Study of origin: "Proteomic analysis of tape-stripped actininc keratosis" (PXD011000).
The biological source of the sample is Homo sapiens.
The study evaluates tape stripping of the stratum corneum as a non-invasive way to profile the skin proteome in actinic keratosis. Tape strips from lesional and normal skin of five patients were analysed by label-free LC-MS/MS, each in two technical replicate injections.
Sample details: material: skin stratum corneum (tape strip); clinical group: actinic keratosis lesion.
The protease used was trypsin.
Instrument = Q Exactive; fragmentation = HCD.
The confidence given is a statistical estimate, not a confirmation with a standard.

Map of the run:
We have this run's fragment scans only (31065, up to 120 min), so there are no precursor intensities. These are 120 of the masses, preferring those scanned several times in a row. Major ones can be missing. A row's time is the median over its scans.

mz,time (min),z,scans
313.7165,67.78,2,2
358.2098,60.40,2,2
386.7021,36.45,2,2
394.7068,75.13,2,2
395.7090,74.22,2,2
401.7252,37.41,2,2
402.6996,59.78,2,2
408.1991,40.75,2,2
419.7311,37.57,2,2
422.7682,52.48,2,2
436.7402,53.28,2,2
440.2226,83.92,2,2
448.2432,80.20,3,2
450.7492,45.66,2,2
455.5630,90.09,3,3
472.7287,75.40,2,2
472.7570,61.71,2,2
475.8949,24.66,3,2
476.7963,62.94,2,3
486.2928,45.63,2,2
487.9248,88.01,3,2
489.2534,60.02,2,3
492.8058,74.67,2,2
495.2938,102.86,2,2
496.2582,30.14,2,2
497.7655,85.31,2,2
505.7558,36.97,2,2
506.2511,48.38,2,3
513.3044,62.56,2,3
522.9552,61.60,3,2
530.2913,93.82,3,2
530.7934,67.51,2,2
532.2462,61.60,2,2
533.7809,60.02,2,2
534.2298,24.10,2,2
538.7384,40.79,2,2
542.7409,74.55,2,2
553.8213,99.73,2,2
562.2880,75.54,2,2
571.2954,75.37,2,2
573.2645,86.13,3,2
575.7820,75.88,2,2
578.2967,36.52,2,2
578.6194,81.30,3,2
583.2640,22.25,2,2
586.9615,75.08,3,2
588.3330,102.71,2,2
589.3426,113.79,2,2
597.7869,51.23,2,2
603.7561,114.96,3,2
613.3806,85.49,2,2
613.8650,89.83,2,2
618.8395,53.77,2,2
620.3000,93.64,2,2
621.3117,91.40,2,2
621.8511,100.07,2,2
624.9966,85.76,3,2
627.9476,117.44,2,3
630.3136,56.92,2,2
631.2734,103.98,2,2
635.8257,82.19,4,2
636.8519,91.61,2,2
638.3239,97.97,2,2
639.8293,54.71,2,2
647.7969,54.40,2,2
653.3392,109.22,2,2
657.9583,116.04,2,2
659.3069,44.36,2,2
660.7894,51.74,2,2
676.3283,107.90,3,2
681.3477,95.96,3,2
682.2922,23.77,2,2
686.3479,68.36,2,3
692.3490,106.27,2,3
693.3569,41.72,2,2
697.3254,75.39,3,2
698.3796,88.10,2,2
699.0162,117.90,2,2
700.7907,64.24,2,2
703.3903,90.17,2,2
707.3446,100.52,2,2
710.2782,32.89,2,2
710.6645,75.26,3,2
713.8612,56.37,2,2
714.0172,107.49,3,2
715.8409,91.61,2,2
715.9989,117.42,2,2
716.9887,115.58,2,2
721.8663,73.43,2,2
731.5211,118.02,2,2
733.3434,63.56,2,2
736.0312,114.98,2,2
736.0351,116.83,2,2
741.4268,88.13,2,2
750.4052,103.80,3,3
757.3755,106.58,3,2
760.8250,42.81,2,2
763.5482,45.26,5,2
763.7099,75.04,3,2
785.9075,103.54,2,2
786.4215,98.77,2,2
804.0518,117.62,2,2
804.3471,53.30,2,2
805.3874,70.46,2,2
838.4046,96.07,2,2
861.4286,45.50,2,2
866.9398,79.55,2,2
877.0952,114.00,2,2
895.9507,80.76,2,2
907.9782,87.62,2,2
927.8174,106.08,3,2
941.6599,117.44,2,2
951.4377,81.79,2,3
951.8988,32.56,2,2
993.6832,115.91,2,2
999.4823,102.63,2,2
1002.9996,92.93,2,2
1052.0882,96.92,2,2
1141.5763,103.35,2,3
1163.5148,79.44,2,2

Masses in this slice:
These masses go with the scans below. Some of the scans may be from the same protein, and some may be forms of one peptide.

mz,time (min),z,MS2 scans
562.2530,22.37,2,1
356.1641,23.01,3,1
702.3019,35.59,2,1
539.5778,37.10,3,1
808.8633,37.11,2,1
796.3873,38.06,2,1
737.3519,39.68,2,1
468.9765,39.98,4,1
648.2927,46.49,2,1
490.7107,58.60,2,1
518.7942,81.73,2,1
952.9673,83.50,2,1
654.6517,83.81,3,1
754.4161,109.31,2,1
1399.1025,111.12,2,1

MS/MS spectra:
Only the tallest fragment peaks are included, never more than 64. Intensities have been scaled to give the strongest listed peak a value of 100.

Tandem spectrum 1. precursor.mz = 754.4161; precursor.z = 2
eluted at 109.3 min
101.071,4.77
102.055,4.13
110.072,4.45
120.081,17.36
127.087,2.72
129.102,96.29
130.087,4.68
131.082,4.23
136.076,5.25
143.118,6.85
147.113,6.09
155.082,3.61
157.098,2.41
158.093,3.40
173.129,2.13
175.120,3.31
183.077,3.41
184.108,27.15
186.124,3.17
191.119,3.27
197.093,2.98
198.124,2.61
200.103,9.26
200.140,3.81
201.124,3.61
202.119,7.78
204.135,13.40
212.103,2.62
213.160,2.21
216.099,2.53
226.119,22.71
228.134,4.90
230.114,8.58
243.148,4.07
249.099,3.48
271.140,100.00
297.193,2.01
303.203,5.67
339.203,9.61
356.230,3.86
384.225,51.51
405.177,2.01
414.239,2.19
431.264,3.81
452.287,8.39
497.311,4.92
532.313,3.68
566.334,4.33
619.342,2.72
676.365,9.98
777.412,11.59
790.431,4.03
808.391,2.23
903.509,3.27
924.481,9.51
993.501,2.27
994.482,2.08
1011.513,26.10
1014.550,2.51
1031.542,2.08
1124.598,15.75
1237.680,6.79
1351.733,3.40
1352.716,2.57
Peak assignments:
y(1)+ +K: 147.113
y(2)+ +G: 204.135
y(3)+ +V: 303.203
y(4)+ +Q: 431.264
y(5)+ +T: 532.313
y(6)+ +S: 619.342
y(7)+ +G: 676.365
y(8)+ +T: 777.412
y(9)+ +F: 924.481
y(10)+ +S: 1011.513
y(11)+ +L: 1124.598
y(12)+ +L: 1237.680
y(13)+ +N: 1351.733
b(1)+ +(cam)-V: 157.098
b(2)+ +N: 271.140
b(3)+ +L: 384.225
b(4)+ +L: 497.311
y(1)-NH3+: 130.087
y(2)-H2O+: 186.124
y(4)-NH3+: 414.239
y(10)-H2O+: 993.501
y(10)-NH3+: 994.482
b(5)-H2O+: 566.334
a(1)+: 129.102
a(2)+: 243.148
a(3)+: 356.230
int LS-CO: 173.129
int NL-CO: 200.140
int LS: 201.124
int TQ-CO: 202.119
int TQ-H2O: 212.103
int NL: 228.134
int TQ: 230.114
imm. Q: 101.071
imm. F: 120.081
Candidate sequences: {"(cam)-VNLLSFTGSTQVGK": "90%"}
Source protein: Alpha-aminoadipic semialdehyde dehydrogenase (ALDH7A1, P49419)

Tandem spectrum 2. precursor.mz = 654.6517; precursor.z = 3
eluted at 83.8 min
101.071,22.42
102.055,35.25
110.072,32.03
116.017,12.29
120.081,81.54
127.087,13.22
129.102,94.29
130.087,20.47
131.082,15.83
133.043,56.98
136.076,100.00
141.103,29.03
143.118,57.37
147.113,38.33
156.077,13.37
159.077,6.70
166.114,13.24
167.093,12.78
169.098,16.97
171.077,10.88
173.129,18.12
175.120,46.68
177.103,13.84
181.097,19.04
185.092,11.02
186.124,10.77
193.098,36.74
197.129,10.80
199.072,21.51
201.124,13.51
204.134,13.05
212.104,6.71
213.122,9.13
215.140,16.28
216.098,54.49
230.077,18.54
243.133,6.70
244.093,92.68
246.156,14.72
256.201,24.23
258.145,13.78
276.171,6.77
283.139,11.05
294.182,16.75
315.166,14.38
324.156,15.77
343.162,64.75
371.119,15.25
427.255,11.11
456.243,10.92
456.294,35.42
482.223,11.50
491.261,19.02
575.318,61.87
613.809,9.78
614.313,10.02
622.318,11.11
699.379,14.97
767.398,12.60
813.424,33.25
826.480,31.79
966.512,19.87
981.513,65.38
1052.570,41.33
Peak assignments:
y(1)+ +R: 175.120
y(2)+ +A: 246.156
y(4)+ +PI: 456.294
y(6)+ +NE: 699.379
y(7)+ +N: 813.424
y(9)+ +PA: 981.513
y(9)++: 491.261
b(2)+ +(cam)-GE: 244.093
b(3)+ +V: 343.162
b(4)+ +I: 456.243
a(2)+: 216.098
a(3)+: 315.166
int PAN: 283.139
imm. E: 102.055
imm. C(cam): 133.043
imm. Y: 136.076
Candidate sequences: {"(cam)-GEVITTYC(cam)PANNEPIAR": "70%"}
Source protein: Alpha-aminoadipic semialdehyde dehydrogenase (ALDH7A1, P49419), if the peptide is right

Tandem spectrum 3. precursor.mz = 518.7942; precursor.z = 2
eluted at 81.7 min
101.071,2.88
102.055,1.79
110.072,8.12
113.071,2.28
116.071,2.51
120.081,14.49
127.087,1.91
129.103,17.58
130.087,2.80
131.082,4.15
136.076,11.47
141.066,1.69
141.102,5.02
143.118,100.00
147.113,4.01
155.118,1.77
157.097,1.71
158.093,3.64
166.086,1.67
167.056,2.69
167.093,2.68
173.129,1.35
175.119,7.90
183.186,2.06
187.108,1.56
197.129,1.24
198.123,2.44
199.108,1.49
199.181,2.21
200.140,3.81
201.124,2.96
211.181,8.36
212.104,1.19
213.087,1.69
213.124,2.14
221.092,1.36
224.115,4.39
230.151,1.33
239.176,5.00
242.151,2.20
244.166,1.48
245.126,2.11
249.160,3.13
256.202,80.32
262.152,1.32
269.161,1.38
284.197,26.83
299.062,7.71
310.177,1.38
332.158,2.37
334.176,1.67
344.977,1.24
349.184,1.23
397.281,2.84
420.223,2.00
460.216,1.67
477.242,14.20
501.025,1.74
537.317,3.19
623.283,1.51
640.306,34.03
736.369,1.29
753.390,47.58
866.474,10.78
Peak assignments:
y(1)+ +R: 175.119
y(2)+ +S: 262.152
y(3)+ +S: 349.184
y(4)+ +A: 420.223
y(5)+ +G: 477.242
y(6)+ +Y: 640.306
y(7)+ +I: 753.390
y(8)+ +L: 866.474
b(2)+ +(cam)-LL: 284.197
b(3)+ +I: 397.281
y(1)-NH3+: 158.093
y(2)-NH3+: 245.126
y(3)-NH3+: 332.158
y(5)-NH3+: 460.216
y(6)-NH3+: 623.283
y(7)-NH3+: 736.369
a(1)+: 143.118
a(2)+: 256.202
int YG: 221.092
int IYG: 334.176
imm. Y: 136.076
Candidate sequences: {"(cam)-LLIYGASSR": "85%"}
Source protein: Immunoglobulin kappa variable 3-20 (IGKV3-20, P01619)

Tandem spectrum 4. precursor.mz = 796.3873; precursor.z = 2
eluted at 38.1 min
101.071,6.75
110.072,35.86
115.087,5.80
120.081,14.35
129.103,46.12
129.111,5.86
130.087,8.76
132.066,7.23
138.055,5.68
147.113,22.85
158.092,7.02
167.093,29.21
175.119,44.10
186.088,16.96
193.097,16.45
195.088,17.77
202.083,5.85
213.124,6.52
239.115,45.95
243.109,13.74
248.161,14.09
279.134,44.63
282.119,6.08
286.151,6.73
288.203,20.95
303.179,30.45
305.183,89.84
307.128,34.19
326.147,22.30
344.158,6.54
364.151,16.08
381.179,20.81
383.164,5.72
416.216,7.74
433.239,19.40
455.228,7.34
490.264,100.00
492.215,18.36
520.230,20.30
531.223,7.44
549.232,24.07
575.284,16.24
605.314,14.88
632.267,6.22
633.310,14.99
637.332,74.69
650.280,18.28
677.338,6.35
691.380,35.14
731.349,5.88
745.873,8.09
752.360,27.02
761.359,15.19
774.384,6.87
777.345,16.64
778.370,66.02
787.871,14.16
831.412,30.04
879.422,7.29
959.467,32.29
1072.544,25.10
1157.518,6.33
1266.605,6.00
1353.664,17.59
Peak assignments:
y(1)+ +R: 175.119
y(2)+ +Q: 303.179
y(5)+ +GSQ: 575.284
y(7)+ +QA: 774.384
y(8)+ +G: 831.412
y(9)+ +Q: 959.467
y(10)+ +I: 1072.544
y(11)++ +H: 605.314
y(12)+ +G: 1266.605
y(13)+ +S: 1353.664
y(13)++: 677.338
y(14)++ +H: 745.873
b(2)+ +TH: 239.115
b(3)+ +S: 326.147
b(4)+ +G: 383.164
b(5)+ +H: 520.230
b(6)+ +I: 633.310
b(7)+ +Q: 761.359
y(1)-NH3+: 158.092
y(2)-NH3+: 286.151
precursor-NH3++: 787.871
int HSG: 282.119
int SQQ: 344.158
imm. Q: 101.071
imm. H: 110.072
Candidate sequences: {"THSGHIQGQAGSQQR": "99%"}
Source protein: Filaggrin-2 (FLG2, Q5D862)

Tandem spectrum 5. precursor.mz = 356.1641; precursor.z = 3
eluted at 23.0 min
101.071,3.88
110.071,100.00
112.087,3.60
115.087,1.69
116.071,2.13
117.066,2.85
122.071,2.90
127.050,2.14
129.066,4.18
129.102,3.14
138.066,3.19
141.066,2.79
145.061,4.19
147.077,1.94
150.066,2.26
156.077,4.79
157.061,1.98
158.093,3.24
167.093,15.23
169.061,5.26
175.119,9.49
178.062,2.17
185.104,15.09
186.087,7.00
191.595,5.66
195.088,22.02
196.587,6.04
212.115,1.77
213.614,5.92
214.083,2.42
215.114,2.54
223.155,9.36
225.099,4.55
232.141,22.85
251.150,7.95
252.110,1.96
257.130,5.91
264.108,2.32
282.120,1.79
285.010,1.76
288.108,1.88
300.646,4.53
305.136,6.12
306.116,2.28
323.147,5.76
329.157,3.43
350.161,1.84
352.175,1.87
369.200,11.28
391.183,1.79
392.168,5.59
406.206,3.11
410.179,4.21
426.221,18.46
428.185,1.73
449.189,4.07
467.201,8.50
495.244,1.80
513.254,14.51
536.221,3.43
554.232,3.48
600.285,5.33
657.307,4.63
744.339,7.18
Peak assignments:
y(1)+ +R: 175.119
y(2)+ +G: 232.141
y(3)+ +H: 369.200
y(3)++: 185.104
y(4)+ +G: 426.221
y(4)++: 213.614
y(5)+ +S: 513.254
y(5)++: 257.130
y(6)+ +S: 600.285
y(6)++: 300.646
y(7)+ +G: 657.307
y(7)++: 329.157
y(8)+ +S: 744.339
b(2)+ +HG: 195.088
b(3)+ +Q: 323.147
b(4)+ +S: 410.179
b(5)+ +G: 467.201
b(6)+ +S: 554.232
y(1)-NH3+: 158.093
y(2)-NH3+: 215.114
y(3)-NH3+: 352.175
y(5)-H2O+: 495.244
y(9)-NH3++: 428.185
b(3)-H2O+: 305.136
b(4)-H2O+: 392.168
b(4)-H2O++: 196.587
b(5)-H2O+: 449.189
b(5)-H2O++: 225.099
b(6)-H2O+: 536.221
a(2)+: 167.093
precursor-H2O+++: 350.161
int SG-CO: 117.066
int SG-H2O: 127.050
int SG: 145.061
int GQ: 186.087
int GHG: 252.110
int SGH-H2O: 264.108
int SGH: 282.120
imm. Q: 101.071
imm. H: 110.071
imm. R-NH3: 112.087
Candidate sequences: {"HGQSGSSGHGR": "99%"}
Source protein: Filaggrin-2 (FLG2, Q5D862)

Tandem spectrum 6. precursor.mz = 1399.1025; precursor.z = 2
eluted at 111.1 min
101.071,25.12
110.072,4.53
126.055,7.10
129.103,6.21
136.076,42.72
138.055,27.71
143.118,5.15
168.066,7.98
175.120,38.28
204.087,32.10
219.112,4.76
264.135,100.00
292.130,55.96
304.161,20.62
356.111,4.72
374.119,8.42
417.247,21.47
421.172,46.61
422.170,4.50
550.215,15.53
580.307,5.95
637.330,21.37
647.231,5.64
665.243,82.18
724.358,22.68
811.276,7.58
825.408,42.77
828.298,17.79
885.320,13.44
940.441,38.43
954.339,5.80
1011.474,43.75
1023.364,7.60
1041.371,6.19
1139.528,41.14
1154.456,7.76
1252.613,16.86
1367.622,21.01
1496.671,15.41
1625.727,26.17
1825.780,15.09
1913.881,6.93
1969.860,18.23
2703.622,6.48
Peak assignments:
y(1)+ +R: 175.120
y(2)+ +E: 304.161
y(3)+ +L: 417.247
y(4)+ +Y: 580.307
y(5)+ +G: 637.330
y(6)+ +S: 724.358
y(7)+ +T: 825.408
y(8)+ +D: 940.441
y(9)+ +A: 1011.474
y(10)+ +Q: 1139.528
y(11)+ +I: 1252.613
y(12)+ +D: 1367.622
y(13)+ +E: 1496.671
y(14)+ +E: 1625.727
y(18)+: 1969.860
b(2)+ +(cam)-AY: 292.130
b(3)+ +E: 421.172
b(4)+ +E: 550.215
b(5)+ +D: 665.243
b(6)+ +Y: 828.298
b(7)+ +G: 885.320
b(5)-H2O+: 647.231
b(8)-H2O+: 954.339
b(9)-H2O+: 1041.371
b(10)-H2O+: 1154.456
a(1)+: 101.071
a(2)+: 264.135
int EED-H2O: 356.111
int EED: 374.119
imm. Y: 136.076
Candidate sequences: {"(cam)-AYEEDYGSSLEEDIQADTSGYLER": "75%"}
Source protein: Annexin A8-like protein 1 (ANXA8L1, Q5VT79) (or a close relative), if the peptide is right

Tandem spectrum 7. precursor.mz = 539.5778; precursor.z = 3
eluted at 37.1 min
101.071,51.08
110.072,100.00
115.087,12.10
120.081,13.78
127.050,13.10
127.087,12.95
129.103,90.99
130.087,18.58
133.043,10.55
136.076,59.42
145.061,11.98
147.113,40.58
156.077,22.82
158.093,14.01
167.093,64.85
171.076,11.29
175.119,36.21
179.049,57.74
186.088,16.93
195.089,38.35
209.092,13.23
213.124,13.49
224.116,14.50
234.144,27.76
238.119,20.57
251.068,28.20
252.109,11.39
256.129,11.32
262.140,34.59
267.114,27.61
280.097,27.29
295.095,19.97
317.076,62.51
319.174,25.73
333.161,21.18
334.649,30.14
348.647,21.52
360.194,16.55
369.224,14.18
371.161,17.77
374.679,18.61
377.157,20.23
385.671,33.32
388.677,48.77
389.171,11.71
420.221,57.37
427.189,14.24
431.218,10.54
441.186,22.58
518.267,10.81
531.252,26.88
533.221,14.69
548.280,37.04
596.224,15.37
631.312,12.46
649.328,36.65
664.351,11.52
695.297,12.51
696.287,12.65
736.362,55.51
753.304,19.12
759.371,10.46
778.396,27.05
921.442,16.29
Peak assignments:
y(1)+ +R: 175.119
y(3)+ +GS: 319.174
y(4)+ +T: 420.221
y(5)+ +Q: 548.280
y(6)+ +T: 649.328
y(7)+ +S: 736.362
y(9)+ +GQ: 921.442
b(1)+ +(cam)-H: 195.089
b(2)+ +G: 252.109
b(3)+ +H: 389.171
b(5)+ +SG: 533.221
b(5)++: 267.114
b(6)+ +Y: 696.287
b(6)++: 348.647
b(7)+ +G: 753.304
b(7)++: 377.157
b(8)++ +Q: 441.186
y(1)-NH3+: 158.093
y(5)-NH3+: 531.252
y(6)-H2O+: 631.312
b(3)-H2O+: 371.161
a(1)+: 167.093
a(2)+: 224.116
int SG-H2O: 127.050
int SG: 145.061
int GQ: 186.088
imm. Q: 101.071
imm. H: 110.072
imm. Y: 136.076
Candidate sequences: {"(cam)-HGHSGYGQSTQTGSR": "55%", "H(cam)GHSGYGQSTQTGSR": "10%", "HGH(cam)SGYGQSTQTGSR": "5%"}
These differ only in where the modification sits.
Source protein: Filaggrin-2 (FLG2, Q5D862), if the peptide is right

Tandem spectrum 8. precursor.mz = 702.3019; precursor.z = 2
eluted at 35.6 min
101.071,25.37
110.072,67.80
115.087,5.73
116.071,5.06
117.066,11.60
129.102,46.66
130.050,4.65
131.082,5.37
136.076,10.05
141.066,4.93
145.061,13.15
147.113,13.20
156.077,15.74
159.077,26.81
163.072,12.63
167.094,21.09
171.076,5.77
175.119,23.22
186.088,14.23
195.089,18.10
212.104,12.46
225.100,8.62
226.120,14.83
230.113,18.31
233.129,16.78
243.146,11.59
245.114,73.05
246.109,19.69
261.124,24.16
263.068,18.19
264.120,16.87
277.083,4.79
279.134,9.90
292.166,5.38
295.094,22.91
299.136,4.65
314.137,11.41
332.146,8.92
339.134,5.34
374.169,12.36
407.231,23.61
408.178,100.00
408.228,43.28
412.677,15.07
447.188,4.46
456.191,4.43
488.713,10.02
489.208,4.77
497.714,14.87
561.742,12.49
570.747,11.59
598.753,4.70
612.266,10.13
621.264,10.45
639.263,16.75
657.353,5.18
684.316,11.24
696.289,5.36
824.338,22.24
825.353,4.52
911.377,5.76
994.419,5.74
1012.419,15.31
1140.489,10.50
Peak assignments:
y(2)+ +GS: 163.072
y(3)+ +T: 264.120
b(2)+ +HG: 195.089
b(3)+ +H: 332.146
b(6)+ +SGY: 639.263
b(7)+ +G: 696.289
b(8)+ +Q: 824.338
b(8)++: 412.677
b(9)+ +S: 911.377
b(9)++: 456.191
b(10)+ +T: 1012.419
b(11)+ +Q: 1140.489
b(11)++: 570.747
b(12)++ +T: 621.264
y(2)-H2O+: 145.061
y(3)-H2O+: 246.109
y(4)-H2O+: 374.169
b(3)-H2O+: 314.137
b(9)-H2O++: 447.188
b(10)-H2O+: 994.419
b(10)-H2O++: 497.714
b(11)-H2O++: 561.742
b(12)-H2O++: 612.266
a(2)+: 167.094
imm. Q: 101.071
imm. H: 110.072
imm. Y: 136.076
Candidate sequences: {"HGHSGYGQSTQTGS": "99%"}
Source protein: Filaggrin-2 (FLG2, Q5D862)

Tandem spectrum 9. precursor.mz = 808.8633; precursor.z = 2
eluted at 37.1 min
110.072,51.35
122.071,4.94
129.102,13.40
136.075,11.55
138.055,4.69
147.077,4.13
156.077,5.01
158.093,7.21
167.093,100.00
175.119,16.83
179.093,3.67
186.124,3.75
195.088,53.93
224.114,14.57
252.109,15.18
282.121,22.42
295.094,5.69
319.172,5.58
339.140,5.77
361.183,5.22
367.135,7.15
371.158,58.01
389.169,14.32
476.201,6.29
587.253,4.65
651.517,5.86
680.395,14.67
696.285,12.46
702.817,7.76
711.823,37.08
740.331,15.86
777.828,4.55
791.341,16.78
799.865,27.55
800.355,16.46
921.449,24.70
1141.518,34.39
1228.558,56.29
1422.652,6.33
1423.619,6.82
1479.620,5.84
Peak assignments:
y(1)+ +R: 175.119
y(3)+ +GS: 319.172
y(11)+: 1141.518
y(12)+ +S: 1228.558
y(14)++ +GH: 711.823
b(1)+ +(cam)-H: 195.088
b(2)+ +G: 252.109
b(3)+ +H: 389.169
b(4)+ +S: 476.201
b(6)+ +GY: 696.285
y(1)-NH3+: 158.093
y(14)-H2O++: 702.817
b(3)-H2O+: 371.158
a(1)+: 167.093
a(2)+: 224.114
precursor-H2O++: 799.865
precursor-NH3++: 800.355
int GHS: 282.121
int GHSG: 339.140
imm. H: 110.072
imm. Y: 136.075
Candidate sequences: {"(cam)-HGHSGYGQSTQTGSR": "45%", "H(cam)GHSGYGQSTQTGSR": "15%", "HGH(cam)SGYGQSTQTGSR": "15%"}
These differ only in where the modification sits.
Source protein: Filaggrin-2 (FLG2, Q5D862), if the peptide is right

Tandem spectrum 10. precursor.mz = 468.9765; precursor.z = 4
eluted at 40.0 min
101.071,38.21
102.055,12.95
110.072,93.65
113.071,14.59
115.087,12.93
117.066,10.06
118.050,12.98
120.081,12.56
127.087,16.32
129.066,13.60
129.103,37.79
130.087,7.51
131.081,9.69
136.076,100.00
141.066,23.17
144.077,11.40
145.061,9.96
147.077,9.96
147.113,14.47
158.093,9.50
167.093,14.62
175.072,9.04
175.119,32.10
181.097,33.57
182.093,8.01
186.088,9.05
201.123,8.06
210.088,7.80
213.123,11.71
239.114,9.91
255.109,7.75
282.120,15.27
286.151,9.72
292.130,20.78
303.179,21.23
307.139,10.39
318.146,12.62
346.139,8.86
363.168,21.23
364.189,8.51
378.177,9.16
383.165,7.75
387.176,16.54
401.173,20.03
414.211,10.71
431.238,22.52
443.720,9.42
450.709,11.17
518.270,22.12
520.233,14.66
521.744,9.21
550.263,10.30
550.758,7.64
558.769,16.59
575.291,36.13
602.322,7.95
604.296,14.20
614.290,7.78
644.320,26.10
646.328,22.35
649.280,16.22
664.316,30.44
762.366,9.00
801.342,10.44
Relative to scan 4, the neutral mass is about 281.12 Da heavier. Recurring here: scan 4's y(1)+, y(2)+ and y(5)+. Shifted by that mass: scan 4's b(2)+ to 520.233 (b(5)+ here), b(5)+ to 801.342 (b(8)+ here).
Peak assignments:
y(1)+ +R: 175.119
y(2)+ +Q: 303.179
y(3)+ +Q: 431.238
y(4)+ +S: 518.270
y(5)+ +G: 575.291
y(6)+ +A: 646.328
b(2)+ +GS: 145.061
b(3)+ +H: 282.120
b(4)+ +T: 383.165
b(5)+ +H: 520.233
b(8)+ +SGH: 801.342
b(8)++: 401.173
b(10)++ +IQ: 521.744
b(11)++ +G: 550.263
b(12)++ +Q: 614.290
y(1)-NH3+: 158.093
y(2)-NH3+: 286.151
y(3)-NH3+: 414.211
a(2)+: 117.066
imm. Q: 101.071
imm. H: 110.072
Candidate sequences: {"GSHTHSGHIQGQAGSQQR": "99%"}
Source protein: Filaggrin-2 (FLG2, Q5D862)

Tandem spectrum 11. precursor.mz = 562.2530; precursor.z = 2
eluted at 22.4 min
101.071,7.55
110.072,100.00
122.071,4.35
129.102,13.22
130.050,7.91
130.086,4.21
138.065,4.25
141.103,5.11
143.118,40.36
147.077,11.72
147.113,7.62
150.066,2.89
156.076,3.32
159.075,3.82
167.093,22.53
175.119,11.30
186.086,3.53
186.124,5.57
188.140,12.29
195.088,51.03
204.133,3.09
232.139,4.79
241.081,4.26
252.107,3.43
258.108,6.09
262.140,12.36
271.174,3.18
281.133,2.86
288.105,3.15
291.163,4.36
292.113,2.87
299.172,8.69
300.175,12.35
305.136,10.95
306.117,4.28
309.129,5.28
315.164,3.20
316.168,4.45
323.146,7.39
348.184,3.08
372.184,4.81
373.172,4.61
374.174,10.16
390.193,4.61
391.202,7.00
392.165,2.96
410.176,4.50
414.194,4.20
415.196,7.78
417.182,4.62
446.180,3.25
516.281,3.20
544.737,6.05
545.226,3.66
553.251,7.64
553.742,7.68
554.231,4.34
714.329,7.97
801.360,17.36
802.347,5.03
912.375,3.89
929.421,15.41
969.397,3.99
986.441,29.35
Against scan 5, the neutral mass is about 57.02 Da heavier. Recurring here: that scan's b(2)+, b(3)+, b(4)+, b(6)+, y(1)+ and y(2)+. Moved by the same mass: that scan's y(7)+ to 714.329, y(8)+ to 801.360.
Peak assignments:
y(1)+ +R: 175.119
y(2)+ +G: 232.139
y(7)+: 714.329
y(8)+ +S: 801.360
y(9)+ +Q: 929.421
y(10)+ +G: 986.441
b(2)+ +HG: 195.088
b(3)+ +Q: 323.146
b(4)+ +S: 410.176
b(6)+ +GS: 554.231
b(3)-H2O+: 305.136
b(3)-NH3+: 306.117
b(4)-H2O+: 392.165
a(2)+: 167.093
precursor-H2O++: 553.251
precursor-NH3++: 553.742
int GQ: 186.086
int GH(cam)G: 309.129
imm. Q: 101.071
imm. H: 110.072
Candidate sequences: {"HGQSGSSGH(cam)GR": "70%"}
Source protein: Filaggrin-2 (FLG2, Q5D862), if the peptide is right

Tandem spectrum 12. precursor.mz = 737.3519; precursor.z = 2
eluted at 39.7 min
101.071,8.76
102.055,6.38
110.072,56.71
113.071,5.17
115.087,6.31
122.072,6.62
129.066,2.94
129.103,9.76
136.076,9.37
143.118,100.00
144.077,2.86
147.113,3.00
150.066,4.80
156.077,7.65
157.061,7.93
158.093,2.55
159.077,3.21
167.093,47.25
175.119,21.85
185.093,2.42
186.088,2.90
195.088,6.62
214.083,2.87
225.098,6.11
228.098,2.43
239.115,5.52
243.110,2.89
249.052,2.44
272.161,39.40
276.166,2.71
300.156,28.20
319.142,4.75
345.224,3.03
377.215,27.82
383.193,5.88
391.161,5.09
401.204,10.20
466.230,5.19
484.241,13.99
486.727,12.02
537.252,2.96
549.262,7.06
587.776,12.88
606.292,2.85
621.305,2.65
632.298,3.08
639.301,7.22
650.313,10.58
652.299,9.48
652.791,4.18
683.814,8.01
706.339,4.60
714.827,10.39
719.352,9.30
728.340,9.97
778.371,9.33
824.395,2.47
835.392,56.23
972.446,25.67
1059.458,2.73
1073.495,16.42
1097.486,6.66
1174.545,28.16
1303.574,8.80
Peak assignments:
y(1)+ +R: 175.119
y(2)+ +T: 276.166
y(3)+ +T: 377.215
y(5)+ +GD: 549.262
y(6)+ +T: 650.313
y(7)+ +Q: 778.371
y(8)+ +G: 835.392
y(9)+ +H: 972.446
y(9)++: 486.727
y(10)+ +T: 1073.495
y(10)++: 537.252
y(11)+ +T: 1174.545
y(11)++: 587.776
y(12)+ +E: 1303.574
y(12)++: 652.299
b(2)+ +(cam)-LE: 300.156
b(3)+ +T: 401.204
b(5)+ +TH: 639.301
b(7)+ +GQ: 824.395
b(10)+ +TGD: 1097.486
y(1)-NH3+: 158.093
y(6)-H2O+: 632.298
b(3)-H2O+: 383.193
b(4)-H2O+: 484.241
b(5)-H2O+: 621.305
a(1)+: 143.118
a(2)+: 272.161
precursor-H2O++: 728.340
int TG: 159.077
int HG-CO: 167.093
int GQ: 186.088
int HG: 195.088
int TH: 239.115
imm. Q: 101.071
imm. E: 102.055
imm. H: 110.072
Candidate sequences: {"(cam)-LETTHGQTGDTTR": "85%"}
Source protein: Filaggrin-2 (FLG2, Q5D862)

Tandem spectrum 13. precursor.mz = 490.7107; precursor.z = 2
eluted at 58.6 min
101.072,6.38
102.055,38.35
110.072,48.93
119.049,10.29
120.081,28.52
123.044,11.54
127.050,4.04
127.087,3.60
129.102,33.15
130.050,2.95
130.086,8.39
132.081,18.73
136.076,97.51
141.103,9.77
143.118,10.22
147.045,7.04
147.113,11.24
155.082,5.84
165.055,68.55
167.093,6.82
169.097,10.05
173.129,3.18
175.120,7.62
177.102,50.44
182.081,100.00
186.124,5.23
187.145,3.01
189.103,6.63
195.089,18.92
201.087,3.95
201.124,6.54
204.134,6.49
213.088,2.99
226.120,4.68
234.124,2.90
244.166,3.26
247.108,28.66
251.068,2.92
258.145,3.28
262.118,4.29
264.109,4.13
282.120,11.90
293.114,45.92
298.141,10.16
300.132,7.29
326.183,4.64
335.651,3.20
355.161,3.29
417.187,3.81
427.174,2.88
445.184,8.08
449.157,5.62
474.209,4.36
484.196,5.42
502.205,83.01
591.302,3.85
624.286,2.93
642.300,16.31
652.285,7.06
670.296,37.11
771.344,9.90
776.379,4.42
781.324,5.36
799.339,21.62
Peak assignments:
y(1)+ +Y: 182.081
b(2)+ +HG: 195.089
b(3)+ +S: 282.120
b(4)+ +Y: 445.184
b(5)+ +G: 502.205
b(6)++ +P: 300.132
b(7)+ +A: 670.296
b(7)++: 335.651
b(8)+ +E: 799.339
y(2)-H2O+: 293.114
b(3)-H2O+: 264.109
b(4)-H2O+: 427.174
b(5)-H2O+: 484.196
b(7)-H2O+: 652.285
b(8)-H2O+: 781.324
a(2)+: 167.093
a(4)+: 417.187
a(5)+: 474.209
a(7)+: 642.300
a(8)+: 771.344
int GP-CO: 127.087
int PA-CO: 141.103
int GP: 155.082
int PA: 169.097
int AE: 201.087
int GPA: 226.120
int PAE: 298.141
int GPAE: 355.161
imm. E: 102.055
imm. H: 110.072
imm. Y: 136.076
Candidate sequences: {"HGSYGPAEY": "99%"}
Source protein: Filaggrin-2 (FLG2, Q5D862)

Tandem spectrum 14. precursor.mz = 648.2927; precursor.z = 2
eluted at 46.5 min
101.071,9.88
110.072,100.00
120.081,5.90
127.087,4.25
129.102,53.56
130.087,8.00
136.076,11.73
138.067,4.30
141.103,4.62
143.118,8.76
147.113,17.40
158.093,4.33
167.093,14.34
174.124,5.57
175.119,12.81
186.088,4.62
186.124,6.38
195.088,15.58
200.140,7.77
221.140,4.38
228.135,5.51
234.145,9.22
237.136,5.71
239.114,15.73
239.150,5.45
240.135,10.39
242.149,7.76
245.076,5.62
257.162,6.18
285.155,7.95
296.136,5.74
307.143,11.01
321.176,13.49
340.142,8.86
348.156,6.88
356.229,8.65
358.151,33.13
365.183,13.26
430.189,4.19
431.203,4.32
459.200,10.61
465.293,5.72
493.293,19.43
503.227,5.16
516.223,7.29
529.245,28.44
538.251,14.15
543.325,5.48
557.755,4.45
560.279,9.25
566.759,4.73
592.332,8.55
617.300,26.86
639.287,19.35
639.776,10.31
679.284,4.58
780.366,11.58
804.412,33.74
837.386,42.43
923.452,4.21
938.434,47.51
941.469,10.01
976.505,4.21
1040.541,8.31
Peak assignments:
y(1)+ +R: 175.119
y(6)+: 560.279
y(7)+ +G: 617.300
y(8)+ +Y: 780.366
y(9)+ +G: 837.386
y(10)+ +T: 938.434
y(11)++ +H: 538.251
y(12)++ +G: 566.759
b(3)+ +YGH: 358.151
b(4)+ +T: 459.200
b(5)+ +G: 516.223
b(6)+ +Y: 679.284
b(6)++: 340.142
y(1)-NH3+: 158.093
y(11)-H2O++: 529.245
y(12)-H2O++: 557.755
a(4)+: 431.203
precursor-H2O++: 639.287
precursor-NH3++: 639.776
int GH-CO: 167.093
int GH: 195.088
int HT: 239.114
int GHT: 296.136
imm. H: 110.072
imm. Y: 136.076
Candidate sequences: {"YGHTGYGPSGGSR": "99%"}
Source protein: Filaggrin-2 (FLG2, Q5D862)

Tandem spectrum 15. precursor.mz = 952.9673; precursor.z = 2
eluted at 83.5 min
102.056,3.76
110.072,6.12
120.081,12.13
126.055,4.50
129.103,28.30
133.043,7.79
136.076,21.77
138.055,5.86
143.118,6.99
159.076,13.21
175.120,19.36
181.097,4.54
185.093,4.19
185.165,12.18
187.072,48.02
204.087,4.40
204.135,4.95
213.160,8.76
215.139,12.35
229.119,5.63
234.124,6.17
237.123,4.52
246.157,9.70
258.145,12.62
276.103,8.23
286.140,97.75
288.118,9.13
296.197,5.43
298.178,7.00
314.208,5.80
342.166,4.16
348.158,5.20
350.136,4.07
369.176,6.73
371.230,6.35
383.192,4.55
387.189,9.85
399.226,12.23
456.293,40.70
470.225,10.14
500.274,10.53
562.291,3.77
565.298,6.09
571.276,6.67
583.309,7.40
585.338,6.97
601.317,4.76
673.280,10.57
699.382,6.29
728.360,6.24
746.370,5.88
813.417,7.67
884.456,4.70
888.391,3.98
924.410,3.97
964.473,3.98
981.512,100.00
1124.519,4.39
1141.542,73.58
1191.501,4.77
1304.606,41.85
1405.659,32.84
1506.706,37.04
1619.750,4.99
Peak assignments:
y(1)+ +R: 175.120
y(2)+ +A: 246.157
y(4)+ +PI: 456.293
y(5)+ +E: 585.338
y(6)+ +N: 699.382
y(7)+ +N: 813.417
y(8)+ +A: 884.456
y(9)+ +P: 981.512
y(10)+ +C(cam): 1141.542
y(10)++: 571.276
y(11)+ +Y: 1304.606
y(12)+ +T: 1405.659
y(13)+ +T: 1506.706
b(2)+ +GE: 187.072
b(3)+ +V: 286.140
b(4)+ +I: 399.226
b(5)+ +T: 500.274
b(6)+ +T: 601.317
b(8)+ +YC(cam): 924.410
y(9)-NH3+: 964.473
y(10)-NH3+: 1124.519
b(6)-H2O+: 583.309
b(7)-H2O+: 746.370
a(2)+: 159.076
a(3)+: 258.145
a(4)+: 371.230
int VI-CO: 185.165
int VI: 213.160
int IT: 215.139
int EV: 229.119
int VIT-H2O: 296.197
int VIT: 314.208
imm. E: 102.056
imm. C(cam): 133.043
imm. Y: 136.076
Candidate sequences: {"GEVITTYC(cam)PANNEPIAR": "99%"}
Source protein: Alpha-aminoadipic semialdehyde dehydrogenase (ALDH7A1, P49419)

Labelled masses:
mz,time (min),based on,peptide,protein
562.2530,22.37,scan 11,HGQSGSSGH(cam)GR (uncertain),"FLG2, if the peptide is right"
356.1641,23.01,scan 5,HGQSGSSGHGR,FLG2
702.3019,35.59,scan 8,HGHSGYGQSTQTGS,FLG2
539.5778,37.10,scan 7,(cam)-HGHSGYGQSTQTGSR (uncertain),"FLG2, if the peptide is right"
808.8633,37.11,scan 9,(cam)-HGHSGYGQSTQTGSR (only a guess),"FLG2, if the peptide is right"
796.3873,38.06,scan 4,THSGHIQGQAGSQQR,FLG2
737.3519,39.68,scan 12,(cam)-LETTHGQTGDTTR,FLG2
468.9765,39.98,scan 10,GSHTHSGHIQGQAGSQQR,FLG2
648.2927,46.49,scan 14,YGHTGYGPSGGSR,FLG2
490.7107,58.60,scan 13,HGSYGPAEY,FLG2
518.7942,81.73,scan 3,(cam)-LLIYGASSR,IGKV3-20
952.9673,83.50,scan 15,GEVITTYC(cam)PANNEPIAR,ALDH7A1
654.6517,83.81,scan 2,(cam)-GEVITTYC(cam)PANNEPIAR (uncertain),"ALDH7A1, if the peptide is right"
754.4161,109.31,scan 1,(cam)-VNLLSFTGSTQVGK,ALDH7A1
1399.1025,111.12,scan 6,(cam)-AYEEDYGSSLEEDIQADTSGYLER (uncertain),"ANXA8L1 (or a close relative), if the peptide is right"

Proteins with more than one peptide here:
- Scans 1 and 15: 2 peptides of Alpha-aminoadipic semialdehyde dehydrogenase (ALDH7A1, P49419). These scans cover residues 63-79 and 267-280 of its 539 residues. Scan 2 may belong here too.
- Scans 4, 5, 8, 10, 12, 13 and 14: 7 peptides of Filaggrin-2 (FLG2, Q5D862). These scans cover residues 2208-2218, 2267-2284, 2294-2320, 2346-2354 and 2356-2368 of its 2391 residues. Scans 7, 9 and 11 may belong here too.